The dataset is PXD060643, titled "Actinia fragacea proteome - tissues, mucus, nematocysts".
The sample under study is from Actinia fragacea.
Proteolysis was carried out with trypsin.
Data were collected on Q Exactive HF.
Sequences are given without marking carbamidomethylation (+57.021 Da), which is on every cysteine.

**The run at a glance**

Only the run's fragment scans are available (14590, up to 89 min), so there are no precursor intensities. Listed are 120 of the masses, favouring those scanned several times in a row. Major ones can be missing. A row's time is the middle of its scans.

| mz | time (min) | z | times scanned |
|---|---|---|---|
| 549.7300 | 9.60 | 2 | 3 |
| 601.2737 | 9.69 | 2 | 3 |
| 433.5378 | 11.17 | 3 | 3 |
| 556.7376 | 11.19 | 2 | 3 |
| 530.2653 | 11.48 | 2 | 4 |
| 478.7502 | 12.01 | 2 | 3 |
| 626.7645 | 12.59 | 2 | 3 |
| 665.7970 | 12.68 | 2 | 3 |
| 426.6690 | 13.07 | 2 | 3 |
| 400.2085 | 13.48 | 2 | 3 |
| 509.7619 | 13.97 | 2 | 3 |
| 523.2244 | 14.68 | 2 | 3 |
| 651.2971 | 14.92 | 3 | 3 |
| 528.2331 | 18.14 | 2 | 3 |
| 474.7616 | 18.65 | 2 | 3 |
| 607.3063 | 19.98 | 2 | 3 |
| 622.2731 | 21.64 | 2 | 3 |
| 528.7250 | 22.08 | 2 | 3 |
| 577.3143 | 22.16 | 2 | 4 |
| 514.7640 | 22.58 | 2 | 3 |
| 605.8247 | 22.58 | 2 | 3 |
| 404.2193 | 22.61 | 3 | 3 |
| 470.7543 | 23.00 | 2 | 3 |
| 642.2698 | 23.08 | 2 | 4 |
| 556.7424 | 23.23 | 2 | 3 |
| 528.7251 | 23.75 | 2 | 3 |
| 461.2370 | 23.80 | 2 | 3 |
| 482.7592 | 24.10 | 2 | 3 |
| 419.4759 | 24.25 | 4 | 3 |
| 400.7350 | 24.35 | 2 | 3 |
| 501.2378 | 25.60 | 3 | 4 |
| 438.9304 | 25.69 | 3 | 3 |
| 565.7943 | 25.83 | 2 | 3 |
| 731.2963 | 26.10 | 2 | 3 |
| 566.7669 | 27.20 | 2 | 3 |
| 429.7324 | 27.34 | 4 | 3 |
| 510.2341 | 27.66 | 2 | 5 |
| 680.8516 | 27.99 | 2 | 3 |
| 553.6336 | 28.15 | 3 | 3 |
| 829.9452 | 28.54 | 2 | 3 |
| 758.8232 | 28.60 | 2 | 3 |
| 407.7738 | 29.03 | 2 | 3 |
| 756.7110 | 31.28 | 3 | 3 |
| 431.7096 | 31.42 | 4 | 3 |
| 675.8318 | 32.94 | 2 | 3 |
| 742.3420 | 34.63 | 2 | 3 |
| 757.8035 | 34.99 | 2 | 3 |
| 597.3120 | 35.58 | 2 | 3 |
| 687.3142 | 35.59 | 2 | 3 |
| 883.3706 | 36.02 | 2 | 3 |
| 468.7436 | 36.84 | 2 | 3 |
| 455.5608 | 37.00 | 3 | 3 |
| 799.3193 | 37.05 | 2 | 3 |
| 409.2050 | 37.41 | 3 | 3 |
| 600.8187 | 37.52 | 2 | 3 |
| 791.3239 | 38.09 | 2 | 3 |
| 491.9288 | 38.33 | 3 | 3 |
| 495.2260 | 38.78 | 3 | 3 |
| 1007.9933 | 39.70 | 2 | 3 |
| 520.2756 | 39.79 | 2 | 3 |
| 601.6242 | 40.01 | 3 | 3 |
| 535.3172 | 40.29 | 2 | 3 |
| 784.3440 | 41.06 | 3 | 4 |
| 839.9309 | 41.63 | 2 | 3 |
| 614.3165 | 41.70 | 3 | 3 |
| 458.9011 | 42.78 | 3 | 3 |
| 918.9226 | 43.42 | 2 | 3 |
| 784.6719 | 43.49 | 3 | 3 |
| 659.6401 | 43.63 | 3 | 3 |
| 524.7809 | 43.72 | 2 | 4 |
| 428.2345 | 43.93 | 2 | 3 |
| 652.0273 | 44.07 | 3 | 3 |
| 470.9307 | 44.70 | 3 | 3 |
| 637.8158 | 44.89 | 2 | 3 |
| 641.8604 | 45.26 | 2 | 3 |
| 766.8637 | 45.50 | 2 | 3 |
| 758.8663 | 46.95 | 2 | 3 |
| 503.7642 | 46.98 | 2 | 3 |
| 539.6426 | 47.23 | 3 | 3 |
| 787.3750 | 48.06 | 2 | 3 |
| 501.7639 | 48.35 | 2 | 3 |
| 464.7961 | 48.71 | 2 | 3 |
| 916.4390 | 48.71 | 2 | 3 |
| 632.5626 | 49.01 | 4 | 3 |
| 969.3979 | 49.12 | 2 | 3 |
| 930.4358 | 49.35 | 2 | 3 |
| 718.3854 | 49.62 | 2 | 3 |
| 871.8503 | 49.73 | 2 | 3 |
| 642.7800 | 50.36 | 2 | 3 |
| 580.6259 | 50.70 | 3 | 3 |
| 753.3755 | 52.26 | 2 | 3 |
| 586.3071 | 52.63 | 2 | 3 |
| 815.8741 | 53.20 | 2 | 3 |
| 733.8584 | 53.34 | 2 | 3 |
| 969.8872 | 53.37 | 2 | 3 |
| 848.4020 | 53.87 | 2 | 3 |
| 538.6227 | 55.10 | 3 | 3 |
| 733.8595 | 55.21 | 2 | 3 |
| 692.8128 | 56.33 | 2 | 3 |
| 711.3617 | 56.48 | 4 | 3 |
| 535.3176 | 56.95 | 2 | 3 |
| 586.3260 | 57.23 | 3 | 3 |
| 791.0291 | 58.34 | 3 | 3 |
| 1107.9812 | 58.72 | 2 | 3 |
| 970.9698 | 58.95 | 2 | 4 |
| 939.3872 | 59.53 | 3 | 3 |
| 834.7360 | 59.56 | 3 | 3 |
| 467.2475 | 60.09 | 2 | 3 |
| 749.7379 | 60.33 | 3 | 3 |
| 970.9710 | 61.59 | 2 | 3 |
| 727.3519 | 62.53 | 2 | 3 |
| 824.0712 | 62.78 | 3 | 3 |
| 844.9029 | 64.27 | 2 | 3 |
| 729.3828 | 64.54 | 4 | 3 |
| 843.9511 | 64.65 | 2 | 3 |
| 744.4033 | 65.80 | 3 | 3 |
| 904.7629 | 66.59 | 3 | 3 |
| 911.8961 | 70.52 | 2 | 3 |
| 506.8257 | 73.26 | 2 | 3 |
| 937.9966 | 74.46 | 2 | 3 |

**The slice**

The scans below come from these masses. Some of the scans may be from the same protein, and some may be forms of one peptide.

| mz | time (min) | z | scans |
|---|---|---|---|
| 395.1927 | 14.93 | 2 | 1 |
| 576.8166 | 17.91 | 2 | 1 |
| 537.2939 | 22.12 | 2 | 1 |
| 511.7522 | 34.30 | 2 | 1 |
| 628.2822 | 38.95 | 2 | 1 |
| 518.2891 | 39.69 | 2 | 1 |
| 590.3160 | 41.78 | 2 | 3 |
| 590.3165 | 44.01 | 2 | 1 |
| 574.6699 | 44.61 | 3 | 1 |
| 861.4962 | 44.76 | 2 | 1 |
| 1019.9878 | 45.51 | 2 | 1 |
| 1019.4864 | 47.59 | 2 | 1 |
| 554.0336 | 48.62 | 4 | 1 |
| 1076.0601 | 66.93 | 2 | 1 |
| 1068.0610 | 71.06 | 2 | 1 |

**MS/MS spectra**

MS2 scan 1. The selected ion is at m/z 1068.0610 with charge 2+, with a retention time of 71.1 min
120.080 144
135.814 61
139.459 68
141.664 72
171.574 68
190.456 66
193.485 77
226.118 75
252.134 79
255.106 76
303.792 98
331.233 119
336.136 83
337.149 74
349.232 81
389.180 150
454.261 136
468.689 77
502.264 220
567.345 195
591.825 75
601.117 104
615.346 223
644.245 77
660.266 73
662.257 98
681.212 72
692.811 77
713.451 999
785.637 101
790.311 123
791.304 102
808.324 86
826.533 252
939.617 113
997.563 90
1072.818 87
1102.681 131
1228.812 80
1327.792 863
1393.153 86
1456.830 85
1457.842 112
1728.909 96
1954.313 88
Proposed peptide: MGFAGNTEPQYIIPTAIAIK [90%]
Peak annotations: 713.451 y(7); 1327.792 y(12); 826.533 y(8); 615.346 int(PQYII); 502.264 int(PQYI); 567.345 int(PTAIAI); 389.180 int(PQY); 120.080 immonium F; 454.261 int(PTAIA); 1102.681 y(10); 790.311 b(8)-H2O; 331.233 y(3); 939.617 y(9); 1457.842 y(13) 13C; 791.304 b(8)-NH3; 662.257 b(7)-NH3; 808.324 b(8); 1456.830 y(13); 336.136 b(3); 226.118 int(PQ)

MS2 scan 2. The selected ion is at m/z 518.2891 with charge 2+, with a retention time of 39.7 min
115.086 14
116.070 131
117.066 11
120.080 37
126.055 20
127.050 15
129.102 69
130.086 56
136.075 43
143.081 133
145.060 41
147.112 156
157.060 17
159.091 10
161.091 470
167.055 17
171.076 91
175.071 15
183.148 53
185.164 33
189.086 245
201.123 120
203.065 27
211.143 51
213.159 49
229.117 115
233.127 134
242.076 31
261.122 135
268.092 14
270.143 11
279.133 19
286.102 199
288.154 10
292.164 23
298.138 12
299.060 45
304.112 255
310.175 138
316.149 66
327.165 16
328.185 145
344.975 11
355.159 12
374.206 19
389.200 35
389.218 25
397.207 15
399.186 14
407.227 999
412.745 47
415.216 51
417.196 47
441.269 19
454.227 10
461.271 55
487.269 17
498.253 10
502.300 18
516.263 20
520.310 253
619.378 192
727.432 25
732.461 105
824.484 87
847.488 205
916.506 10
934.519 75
Proposed peptide: TSDIVLPYK [99%]
Peak annotations: 407.227 y(3); 161.091 a(2); 304.112 b(3); 520.310 y(4); 189.086 b(2); 847.488 y(7); 286.102 b(3)-H2O; 619.378 y(5); 147.112 y(1); 328.185 int(DIV); 310.175 y(2); 261.122 int(PY); 233.127 int(PY-CO); 201.123 int(DI-CO); 229.117 int(DI); 732.461 y(6); 171.076 b(2)-H2O; 934.519 y(8); 129.102 y(1)-H2O; 316.149 int(SDI); 130.086 y(1)-NH3; 183.148 int(LP-CO); 415.216 int(SDIV); 211.143 int(LP); 213.159 int(IV); 417.196 b(4); 136.075 immonium Y; 389.200 a(4); 185.164 int(IV-CO); 203.065 int(SD); 389.218 y(3)-H2O; 292.164 y(2)-H2O; 516.263 b(5); 441.269 int(DIVL); 374.206 int(LPY); 502.300 y(4)-H2O; 175.071 int(SD-CO); 399.186 b(4)-H2O; 298.138 int(SDI-H2O); 498.253 b(5)-H2O; 916.506 y(8)-H2O

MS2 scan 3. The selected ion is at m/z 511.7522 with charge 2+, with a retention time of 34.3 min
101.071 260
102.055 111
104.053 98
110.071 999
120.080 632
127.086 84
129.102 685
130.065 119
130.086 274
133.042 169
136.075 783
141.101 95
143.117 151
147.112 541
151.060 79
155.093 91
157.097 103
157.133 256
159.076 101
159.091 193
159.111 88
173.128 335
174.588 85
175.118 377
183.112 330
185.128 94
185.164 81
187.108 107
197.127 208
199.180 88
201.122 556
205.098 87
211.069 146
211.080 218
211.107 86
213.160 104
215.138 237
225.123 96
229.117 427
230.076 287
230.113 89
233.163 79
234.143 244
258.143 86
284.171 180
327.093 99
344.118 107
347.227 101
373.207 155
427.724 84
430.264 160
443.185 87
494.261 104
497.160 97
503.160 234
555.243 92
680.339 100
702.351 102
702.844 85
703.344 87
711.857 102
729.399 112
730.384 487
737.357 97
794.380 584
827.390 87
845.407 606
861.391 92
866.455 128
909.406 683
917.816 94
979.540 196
Proposed peptide: IDGGWM[+15.9949]LSK [99%]
Peak annotations: 129.102 y(1)-H2O; 909.406 y(8); 845.407 y(8)-CH4SO; 794.380 y(7); 201.122 a(2); 147.112 y(1); 730.384 y(7)-CH4SO; 229.117 b(2); 230.076 int(DGG); 130.086 y(1)-NH3; 234.143 y(2); 159.091 immonium W; 430.264 y(4)-CH4SO; 494.261 y(4); 347.227 y(3); 680.339 y(5); 104.053 immonium M; 737.357 y(6); 211.107 b(2)-H2O; 258.143 a(3)

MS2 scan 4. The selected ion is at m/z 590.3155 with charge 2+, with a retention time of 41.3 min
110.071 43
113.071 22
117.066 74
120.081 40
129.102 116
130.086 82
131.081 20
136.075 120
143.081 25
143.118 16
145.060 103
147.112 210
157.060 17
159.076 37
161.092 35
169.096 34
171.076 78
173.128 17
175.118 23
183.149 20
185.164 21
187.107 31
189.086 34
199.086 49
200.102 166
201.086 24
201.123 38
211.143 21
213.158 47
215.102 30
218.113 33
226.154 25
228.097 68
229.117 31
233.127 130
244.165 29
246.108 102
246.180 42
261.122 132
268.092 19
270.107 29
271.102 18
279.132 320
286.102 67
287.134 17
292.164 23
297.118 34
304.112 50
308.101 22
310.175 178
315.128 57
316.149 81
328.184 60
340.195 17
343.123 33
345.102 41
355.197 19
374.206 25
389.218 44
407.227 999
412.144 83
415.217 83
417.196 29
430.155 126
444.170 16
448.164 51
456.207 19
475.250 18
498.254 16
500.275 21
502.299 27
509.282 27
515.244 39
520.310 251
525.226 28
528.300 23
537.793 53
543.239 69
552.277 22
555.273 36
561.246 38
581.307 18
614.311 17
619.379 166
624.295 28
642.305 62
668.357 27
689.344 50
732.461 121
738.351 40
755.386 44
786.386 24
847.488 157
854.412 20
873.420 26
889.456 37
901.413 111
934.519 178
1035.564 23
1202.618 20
Compared with scan 2, this peptide measures about 144.05 Da heavier. The peaks in common include that scan's y(1), y(2), y(3), y(4), y(5), y(6), y(7) and y(8). Moved by the same mass: that scan's b(3) to 448.164 (b(5) here), b(4) to 561.246 (b(6) here).
Proposed peptide: SGTSDIVLPYK [99%]
Peak annotations: 407.227 y(3); 520.310 y(4); 147.112 y(1); 310.175 y(2); 934.519 y(8); 619.379 y(5); 847.488 y(7); 261.122 int(PY); 233.127 int(PY-CO); 430.155 b(5)-H2O; 732.461 y(6); 136.075 immonium Y; 129.102 y(1)-H2O; 145.060 b(2); 246.108 b(3); 415.217 int(SDIV); 130.086 y(1)-NH3; 316.149 int(SDI); 171.076 int(TS-H2O); 117.066 a(2); 543.239 b(6)-H2O; 228.097 b(3)-H2O; 286.102 int(TSD-H2O); 642.305 b(7)-H2O; 328.184 int(DIV); 315.128 b(4)-H2O; 537.793 y(10)-H2O 2+; 448.164 b(5); 304.112 int(TSD); 213.158 int(IV); 755.386 b(8)-H2O; 389.218 y(3)-H2O; 561.246 b(6); 201.123 int(DI-CO); 159.076 int(GT); 161.092 int(TS-CO); 189.086 int(TS); 218.113 a(3); 229.117 int(DI); 417.196 int(TSDI); 502.299 y(4)-H2O; 509.282 y(9)-H2O 2+; 374.206 int(LPY); 292.164 y(2)-H2O; 1035.564 y(9); 211.143 int(LP); 185.164 int(IV-CO); 131.081 int(GT-CO); 183.149 int(LP-CO); 581.307 parent-H2O 2+

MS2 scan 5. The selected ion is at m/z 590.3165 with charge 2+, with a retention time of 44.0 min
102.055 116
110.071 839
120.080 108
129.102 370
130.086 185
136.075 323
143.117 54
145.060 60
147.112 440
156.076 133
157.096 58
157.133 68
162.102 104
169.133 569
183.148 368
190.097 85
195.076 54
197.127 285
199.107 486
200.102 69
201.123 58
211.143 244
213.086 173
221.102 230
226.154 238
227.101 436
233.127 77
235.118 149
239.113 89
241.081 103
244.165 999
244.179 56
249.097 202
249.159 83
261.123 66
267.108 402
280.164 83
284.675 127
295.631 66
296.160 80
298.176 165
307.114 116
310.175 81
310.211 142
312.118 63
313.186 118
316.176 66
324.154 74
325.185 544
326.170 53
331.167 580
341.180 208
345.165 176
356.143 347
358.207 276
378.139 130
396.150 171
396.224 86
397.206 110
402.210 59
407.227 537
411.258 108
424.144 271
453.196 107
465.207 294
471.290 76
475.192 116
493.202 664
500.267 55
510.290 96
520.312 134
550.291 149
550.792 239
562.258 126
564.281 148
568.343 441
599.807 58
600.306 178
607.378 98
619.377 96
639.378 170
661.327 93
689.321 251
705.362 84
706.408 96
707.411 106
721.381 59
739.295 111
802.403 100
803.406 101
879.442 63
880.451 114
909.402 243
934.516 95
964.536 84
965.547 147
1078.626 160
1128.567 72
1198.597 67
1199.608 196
The same precursor as scan 4, but 3 min later. Recurring here: that scan's b(2), y(1), y(2), y(3), y(4), y(5) and y(8).
Proposed peptide: SGTSDIVLPYK [90%]
Peak annotations: 407.227 y(3); 147.112 y(1); 129.102 y(1)-H2O; 136.075 immonium Y; 130.086 y(1)-NH3; 520.312 y(4); 619.377 y(5); 934.516 y(8); 310.175 y(2); 145.060 b(2)

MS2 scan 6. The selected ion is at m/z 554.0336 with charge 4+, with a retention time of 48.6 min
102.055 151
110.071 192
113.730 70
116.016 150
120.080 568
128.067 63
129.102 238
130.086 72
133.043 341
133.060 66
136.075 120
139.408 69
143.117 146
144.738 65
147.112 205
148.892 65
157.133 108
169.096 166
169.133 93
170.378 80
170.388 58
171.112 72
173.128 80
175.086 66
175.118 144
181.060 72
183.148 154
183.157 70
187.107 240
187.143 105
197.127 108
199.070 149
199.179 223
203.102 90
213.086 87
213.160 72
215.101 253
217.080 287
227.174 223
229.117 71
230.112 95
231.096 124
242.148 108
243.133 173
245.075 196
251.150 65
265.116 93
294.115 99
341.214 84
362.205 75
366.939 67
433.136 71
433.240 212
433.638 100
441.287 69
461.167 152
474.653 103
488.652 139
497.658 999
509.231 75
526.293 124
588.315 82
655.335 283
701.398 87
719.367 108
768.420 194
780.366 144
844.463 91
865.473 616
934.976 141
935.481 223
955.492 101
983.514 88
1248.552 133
Proposed peptide: VDESSLRPVFGCPLEEHLK at M+1 [90%]
Peak annotations: 865.473 y(7); 120.080 immonium F; 133.043 immonium C(cam); 655.335 y(5); 215.101 b(2); 187.107 a(2); 129.102 y(1)-H2O; 935.481 y(16) 2+ 13C; 433.240 y(7) 2+; 147.112 y(1); 768.420 y(6); 110.071 immonium H; 102.055 immonium E; 934.976 y(16) 2+; 526.293 y(4); 719.367 int(PLEEHL); 983.514 b(9); 509.231 int(LEEH); 130.086 y(1)-NH3

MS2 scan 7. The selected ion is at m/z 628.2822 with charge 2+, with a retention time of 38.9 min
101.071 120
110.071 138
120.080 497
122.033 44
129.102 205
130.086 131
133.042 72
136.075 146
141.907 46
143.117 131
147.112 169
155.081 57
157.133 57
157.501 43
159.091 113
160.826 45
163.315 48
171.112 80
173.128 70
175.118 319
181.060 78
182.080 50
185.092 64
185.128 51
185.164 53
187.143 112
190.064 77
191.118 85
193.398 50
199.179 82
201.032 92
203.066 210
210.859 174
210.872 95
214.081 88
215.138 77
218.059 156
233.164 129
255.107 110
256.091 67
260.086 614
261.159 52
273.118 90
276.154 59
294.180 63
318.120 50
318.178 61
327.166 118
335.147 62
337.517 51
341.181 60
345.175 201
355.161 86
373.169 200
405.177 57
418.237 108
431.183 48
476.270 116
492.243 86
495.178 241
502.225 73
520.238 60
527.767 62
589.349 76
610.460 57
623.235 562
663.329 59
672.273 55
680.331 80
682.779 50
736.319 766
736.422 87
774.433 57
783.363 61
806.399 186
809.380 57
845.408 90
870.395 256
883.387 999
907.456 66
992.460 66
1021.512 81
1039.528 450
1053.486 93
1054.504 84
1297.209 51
Proposed peptide: SDGLFLQCCR [99%]
Peak annotations: 883.387 y(6); 736.319 y(5); 260.086 b(3); 623.235 y(4); 120.080 immonium F; 175.118 y(1); 495.178 y(3); 203.066 b(2); 345.175 a(4); 373.169 b(4); 143.117 int(GL-CO); 233.164 int(LF-CO); 101.071 immonium Q; 1053.486 y(8); 355.161 b(4)-H2O; 492.243 a(5); 171.112 int(GL); 502.225 b(5)-H2O; 133.042 immonium C(cam); 335.147 y(2); 318.178 int(GLF); 520.238 b(5); 261.159 int(LF); 318.120 y(2)-NH3

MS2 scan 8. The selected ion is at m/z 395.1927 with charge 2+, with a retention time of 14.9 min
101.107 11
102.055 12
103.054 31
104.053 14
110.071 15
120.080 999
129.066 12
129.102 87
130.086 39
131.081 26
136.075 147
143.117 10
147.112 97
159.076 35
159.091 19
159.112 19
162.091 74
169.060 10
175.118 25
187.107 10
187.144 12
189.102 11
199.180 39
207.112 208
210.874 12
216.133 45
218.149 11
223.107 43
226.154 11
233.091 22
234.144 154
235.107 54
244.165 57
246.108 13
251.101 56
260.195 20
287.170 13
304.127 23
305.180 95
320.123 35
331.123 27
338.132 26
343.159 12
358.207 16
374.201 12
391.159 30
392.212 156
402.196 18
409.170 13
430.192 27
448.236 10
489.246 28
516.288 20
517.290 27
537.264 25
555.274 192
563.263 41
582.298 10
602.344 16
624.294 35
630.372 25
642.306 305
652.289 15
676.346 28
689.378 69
Proposed peptide: FSYSASK [95%]
Peak annotations: 120.080 immonium F; 642.306 y(6); 207.112 a(2); 555.274 y(5); 392.212 y(4); 234.144 y(2); 136.075 immonium Y; 147.112 y(1); 305.180 y(3); 129.102 y(1)-H2O; 251.101 int(SY); 235.107 b(2); 216.133 y(2)-H2O; 223.107 int(SY-CO); 130.086 y(1)-NH3; 624.294 y(6)-H2O; 159.076 int(SA); 320.123 int(SYS-H2O); 338.132 int(SYS); 131.081 int(SA-CO); 537.264 y(5)-H2O; 233.091 int(SY-H2O); 409.170 int(SYSA); 246.108 int(SAS); 287.170 y(3)-H2O; 374.201 y(4)-H2O; 101.107 immonium K

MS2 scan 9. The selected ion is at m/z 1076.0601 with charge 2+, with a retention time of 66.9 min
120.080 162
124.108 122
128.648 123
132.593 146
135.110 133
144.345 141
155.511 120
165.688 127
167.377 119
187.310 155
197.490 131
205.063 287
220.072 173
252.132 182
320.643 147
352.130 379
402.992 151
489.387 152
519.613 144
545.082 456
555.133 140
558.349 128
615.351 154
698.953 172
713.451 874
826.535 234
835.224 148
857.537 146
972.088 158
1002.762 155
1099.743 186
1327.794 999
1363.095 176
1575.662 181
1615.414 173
Relative to scan 1, the neutral mass is about 16.00 Da heavier. The peaks in common include scan 1's y(7), y(8) and y(12). Shifted by that mass: that scan's b(3) to 352.130.
Proposed peptide: M[+15.9949]GFAGNTEPQYIIPTAIAIK [90%]
Peak annotations: 1327.794 y(12); 713.451 y(7); 352.130 b(3); 205.063 b(2); 826.535 y(8); 120.080 immonium F

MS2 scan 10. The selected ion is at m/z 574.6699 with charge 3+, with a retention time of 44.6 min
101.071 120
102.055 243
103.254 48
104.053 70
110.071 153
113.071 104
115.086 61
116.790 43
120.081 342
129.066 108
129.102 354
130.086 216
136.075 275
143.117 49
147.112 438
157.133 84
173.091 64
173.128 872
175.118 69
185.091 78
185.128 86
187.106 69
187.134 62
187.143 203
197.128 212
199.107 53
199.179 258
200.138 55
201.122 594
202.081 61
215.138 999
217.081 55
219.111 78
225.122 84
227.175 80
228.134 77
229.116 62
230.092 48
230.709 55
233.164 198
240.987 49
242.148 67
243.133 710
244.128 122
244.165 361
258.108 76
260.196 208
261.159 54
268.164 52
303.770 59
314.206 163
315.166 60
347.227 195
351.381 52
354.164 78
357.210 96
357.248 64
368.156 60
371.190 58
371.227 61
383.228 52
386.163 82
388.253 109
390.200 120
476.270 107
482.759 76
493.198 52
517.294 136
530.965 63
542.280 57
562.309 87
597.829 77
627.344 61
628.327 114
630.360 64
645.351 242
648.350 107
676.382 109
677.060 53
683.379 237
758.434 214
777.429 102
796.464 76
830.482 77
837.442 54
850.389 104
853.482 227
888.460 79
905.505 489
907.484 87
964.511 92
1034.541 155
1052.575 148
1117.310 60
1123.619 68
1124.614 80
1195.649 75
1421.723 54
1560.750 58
Proposed peptide: TVLITAAAQGIGHASAIK [98%]
Peak annotations: 173.128 a(2); 201.122 b(2); 147.112 y(1); 129.102 y(1)-H2O; 683.379 y(7); 853.482 y(9); 130.086 y(1)-NH3; 260.196 y(2); 314.206 b(3); 110.071 immonium H; 1052.575 y(11); 244.128 int(TAA); 101.071 immonium Q; 648.350 y(14) 2+; 357.210 int(ITAA); 964.511 y(10)-NH3; 562.309 y(12) 2+; 1124.614 y(12) 13C; 597.829 y(13) 2+; 228.134 int(GIG); 482.759 y(10)-NH3 2+; 796.464 y(8); 1123.619 y(12); 315.166 int(TAAA)

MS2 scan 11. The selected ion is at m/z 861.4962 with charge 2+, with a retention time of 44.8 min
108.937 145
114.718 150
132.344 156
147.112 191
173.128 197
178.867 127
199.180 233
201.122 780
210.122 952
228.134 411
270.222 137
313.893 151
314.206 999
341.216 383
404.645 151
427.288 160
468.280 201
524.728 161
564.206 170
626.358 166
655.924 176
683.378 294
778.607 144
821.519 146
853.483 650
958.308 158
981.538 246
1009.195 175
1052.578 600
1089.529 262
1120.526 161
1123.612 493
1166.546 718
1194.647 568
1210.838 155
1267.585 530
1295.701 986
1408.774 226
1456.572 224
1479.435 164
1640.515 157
The same neutral mass as scan 10, at another charge and at about the same time. The peaks in common include that scan's b(2), b(3), y(1), y(7), y(9), y(11) and y(12).
Proposed peptide: TVLITAAAQGIGHASAIK [99%]
Peak annotations: 314.206 b(3); 1295.701 y(14); 201.122 b(2); 853.483 y(9); 1052.578 y(11); 1194.647 y(13); 1123.612 y(12); 228.134 int(GIG); 683.378 y(7); 981.538 y(10); 1408.774 y(15); 173.128 a(2); 147.112 y(1); 626.358 y(6); 427.288 b(4)

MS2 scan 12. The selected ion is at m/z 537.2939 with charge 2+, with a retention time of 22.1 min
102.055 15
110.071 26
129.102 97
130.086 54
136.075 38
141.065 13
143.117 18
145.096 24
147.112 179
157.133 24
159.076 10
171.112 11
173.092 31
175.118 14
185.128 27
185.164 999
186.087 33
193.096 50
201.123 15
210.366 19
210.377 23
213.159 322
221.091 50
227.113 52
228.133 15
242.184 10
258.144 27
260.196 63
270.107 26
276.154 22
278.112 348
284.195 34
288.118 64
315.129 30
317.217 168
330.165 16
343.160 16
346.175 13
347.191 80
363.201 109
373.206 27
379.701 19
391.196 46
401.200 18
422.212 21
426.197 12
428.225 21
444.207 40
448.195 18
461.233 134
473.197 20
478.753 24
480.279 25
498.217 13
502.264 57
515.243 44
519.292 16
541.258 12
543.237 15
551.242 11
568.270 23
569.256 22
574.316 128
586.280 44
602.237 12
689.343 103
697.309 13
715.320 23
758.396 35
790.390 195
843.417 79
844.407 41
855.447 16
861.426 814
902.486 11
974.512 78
Proposed peptide: VIATDINAEK [99%]
Peak annotations: 185.164 a(2); 861.426 y(8); 213.159 b(2); 790.390 y(7); 147.112 y(1); 461.233 y(4); 574.316 y(5); 689.343 y(6); 129.102 y(1)-H2O; 347.191 y(3); 843.417 y(8)-H2O; 974.512 y(9); 288.118 int(ATD); 130.086 y(1)-NH3; 844.407 y(8)-NH3; 444.207 y(4)-NH3; 284.195 b(3); 186.087 int(NA); 173.092 int(AT); 315.129 int(NAE); 258.144 y(2)-H2O; 185.128 int(IA); 270.107 int(ATD-H2O); 145.096 int(AT-CO); 478.753 y(9)-H2O 2+; 157.133 int(IA-CO); 276.154 y(2); 422.212 y(8)-H2O 2+; 401.200 int(IATD); 330.165 y(3)-NH3; 343.160 int(DIN); 228.133 int(IN); 102.055 immonium E

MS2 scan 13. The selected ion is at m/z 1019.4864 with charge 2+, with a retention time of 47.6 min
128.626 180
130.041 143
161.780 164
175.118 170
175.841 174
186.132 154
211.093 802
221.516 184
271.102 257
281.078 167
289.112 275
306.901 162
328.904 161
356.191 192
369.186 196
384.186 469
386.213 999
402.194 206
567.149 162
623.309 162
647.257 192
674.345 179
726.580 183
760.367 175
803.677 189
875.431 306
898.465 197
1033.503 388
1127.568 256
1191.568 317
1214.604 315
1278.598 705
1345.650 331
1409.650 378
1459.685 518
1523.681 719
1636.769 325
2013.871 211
Proposed peptide: GSGSIINMSSAASSVM[+15.9949]GVPNR [99%]
Peak annotations: 386.213 y(3); 1523.681 y(15); 1278.598 y(13); 1459.685 y(15)-CH4SO; 384.186 b(5)-H2O; 1033.503 y(10); 1409.650 y(14); 1345.650 y(14)-CH4SO; 1636.769 y(16); 1191.568 y(12); 1214.604 y(13)-CH4SO; 875.431 y(8); 289.112 b(4); 271.102 b(4)-H2O; 1127.568 y(12)-CH4SO; 402.194 b(5); 898.465 y(9)-CH4SO; 369.186 y(3)-NH3; 760.367 b(8); 175.118 y(1)

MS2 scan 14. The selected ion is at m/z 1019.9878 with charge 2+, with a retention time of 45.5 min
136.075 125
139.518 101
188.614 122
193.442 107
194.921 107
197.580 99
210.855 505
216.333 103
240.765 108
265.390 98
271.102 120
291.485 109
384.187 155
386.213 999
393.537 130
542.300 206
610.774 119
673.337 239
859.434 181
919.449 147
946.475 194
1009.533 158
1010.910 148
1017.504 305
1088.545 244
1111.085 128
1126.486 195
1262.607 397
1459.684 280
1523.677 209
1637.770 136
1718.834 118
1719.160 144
Proposed peptide: GSGSIINM[+15.9949]SSAASSVMGVPNR at M+1 [90%]
Peak annotations: 386.213 y(3); 1262.607 y(13); 1017.504 y(10); 1459.684 y(15)-CH4SO; 1088.545 y(11); 673.337 y(6); 1523.677 y(15); 542.300 y(5); 946.475 y(9); 859.434 y(8); 384.187 b(5)-H2O; 271.102 b(4)-H2O

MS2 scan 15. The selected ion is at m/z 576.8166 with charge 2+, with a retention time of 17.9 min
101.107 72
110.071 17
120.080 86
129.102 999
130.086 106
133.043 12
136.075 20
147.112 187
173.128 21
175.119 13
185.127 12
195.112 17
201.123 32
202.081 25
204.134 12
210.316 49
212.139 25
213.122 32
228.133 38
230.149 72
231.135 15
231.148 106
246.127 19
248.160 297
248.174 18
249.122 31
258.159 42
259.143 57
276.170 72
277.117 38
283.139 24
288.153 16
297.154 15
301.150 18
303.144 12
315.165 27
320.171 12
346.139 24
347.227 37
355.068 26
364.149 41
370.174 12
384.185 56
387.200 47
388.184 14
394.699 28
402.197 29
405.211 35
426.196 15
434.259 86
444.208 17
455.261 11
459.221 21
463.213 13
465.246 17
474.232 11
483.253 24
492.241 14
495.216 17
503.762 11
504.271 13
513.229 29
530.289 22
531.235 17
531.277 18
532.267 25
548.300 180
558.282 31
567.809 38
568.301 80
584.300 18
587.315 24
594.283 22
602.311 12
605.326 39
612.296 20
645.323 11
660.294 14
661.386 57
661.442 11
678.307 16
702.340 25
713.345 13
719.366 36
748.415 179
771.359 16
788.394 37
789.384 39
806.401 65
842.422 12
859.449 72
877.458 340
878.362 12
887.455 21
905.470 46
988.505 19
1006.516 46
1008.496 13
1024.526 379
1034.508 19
Proposed peptide: KFESINSVTK [99%]
Peak annotations: 129.102 y(1)-H2O; 1024.526 y(9); 877.458 y(8); 248.160 y(2); 147.112 y(1); 548.300 y(5); 748.415 y(7); 130.086 y(1)-NH3; 434.259 y(4); 120.080 immonium F; 568.301 parent-NH3 2+; 101.107 a(1); 276.170 b(2); 230.149 y(2)-H2O; 859.449 y(8)-H2O; 806.401 b(7); 661.386 y(6); 259.143 b(2)-NH3; 387.200 b(3)-H2O; 1006.516 b(9); 905.470 b(8); 258.159 b(2)-H2O; 364.149 int(FES); 605.326 b(5); 567.809 parent-H2O 2+; 277.117 int(FE); 228.133 int(IN); 788.394 b(7)-H2O; 347.227 y(3); 719.366 b(6); 405.211 b(3); 201.123 int(SI); 249.122 int(FE-CO); 402.197 int(SINS); 394.699 b(7)-H2O 2+; 315.165 int(SIN); 702.340 b(6)-NH3; 202.081 int(NS); 283.139 int(NSV-H2O); 587.315 b(5)-H2O; 346.139 int(FES-H2O); 530.289 y(5)-H2O; 887.455 b(8)-H2O; 173.128 int(SI-CO); 988.505 b(9)-H2O; 531.277 y(5)-NH3; 301.150 int(NSV); 248.174 a(2); 444.208 int(ESIN); 288.153 int(SVT); 297.154 int(SIN-H2O); 231.135 y(2)-NH3; 492.241 b(4); 388.184 b(3)-NH3; 474.232 b(4)-H2O; 503.762 b(9) 2+

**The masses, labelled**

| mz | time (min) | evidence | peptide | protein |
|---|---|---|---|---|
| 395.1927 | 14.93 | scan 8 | FSYSASK | Dehydrogenase/reductase SDR family member 6 (A0A6P8HG57) |
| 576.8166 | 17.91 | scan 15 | KFESINSVTK | Actin-related protein 3 (A0A6P8J1Y2) |
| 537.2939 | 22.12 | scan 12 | VIATDINAEK | Dehydrogenase/reductase SDR family member 6 (A0A6P8HG57) |
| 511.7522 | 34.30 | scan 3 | IDGGWM[+15.9949]LSK | Dehydrogenase/reductase SDR family member 6 (A0A6P8HG57) |
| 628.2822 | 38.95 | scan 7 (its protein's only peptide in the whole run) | SDGLFLQCCR | Isocitrate dehydrogenase [NAD] subunit, mitochondrial (A0A6P8J9X2) (rests on one peptide) |
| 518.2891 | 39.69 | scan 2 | TSDIVLPYK | DELTA-actitoxin-Aeq1c (A0A6P8H2W4) |
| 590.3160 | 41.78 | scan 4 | SGTSDIVLPYK | DELTA-actitoxin-Aeq1c (A0A6P8H2W4) |
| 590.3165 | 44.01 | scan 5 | SGTSDIVLPYK | DELTA-actitoxin-Aeq1c (A0A6P8H2W4) |
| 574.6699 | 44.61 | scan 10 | TVLITAAAQGIGHASAIK | Dehydrogenase/reductase SDR family member 6 (A0A6P8HG57) |
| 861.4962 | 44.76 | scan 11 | TVLITAAAQGIGHASAIK | Dehydrogenase/reductase SDR family member 6 (A0A6P8HG57) |
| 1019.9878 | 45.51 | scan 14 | GSGSIINM[+15.9949]SSAASSVMGVPNR at M+1 | Dehydrogenase/reductase SDR family member 6 (A0A6P8HG57) |
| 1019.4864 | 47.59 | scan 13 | GSGSIINMSSAASSVM[+15.9949]GVPNR | Dehydrogenase/reductase SDR family member 6 (A0A6P8HG57) |
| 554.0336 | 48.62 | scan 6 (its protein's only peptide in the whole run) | VDESSLRPVFGCPLEEHLK at M+1 | Rho GTPase-activating protein 44-like (A0A6P8I170) (rests on one peptide) |
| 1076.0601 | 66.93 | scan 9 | M[+15.9949]GFAGNTEPQYIIPTAIAIK | Actin-related protein 3 (A0A6P8J1Y2) |
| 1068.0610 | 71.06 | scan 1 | MGFAGNTEPQYIIPTAIAIK | Actin-related protein 3 (A0A6P8J1Y2) |

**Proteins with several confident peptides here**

- Scans 1, 9 and 15: 2 peptides of Actin-related protein 3 (LOC116306201, A0A6P8J1Y2, Actinia tenebrosa). These scans cover residues 19-38 and 255-264 of its 418 residues.
- Scans 2, 4 and 5: 2 peptides of DELTA-actitoxin-Aeq1c (LOC116288142, A0A6P8H2W4, Actinia tenebrosa). These scans cover residues 89-99 of its 214 residues.
- Scans 3, 8, 10, 11, 12, 13 and 14: 5 peptides of Dehydrogenase/reductase SDR family member 6 (LOC116290964, A0A6P8HG57, Actinia tenebrosa). These scans cover residues 14-31, 39-48, 131-158 and 246-254 of its 254 residues.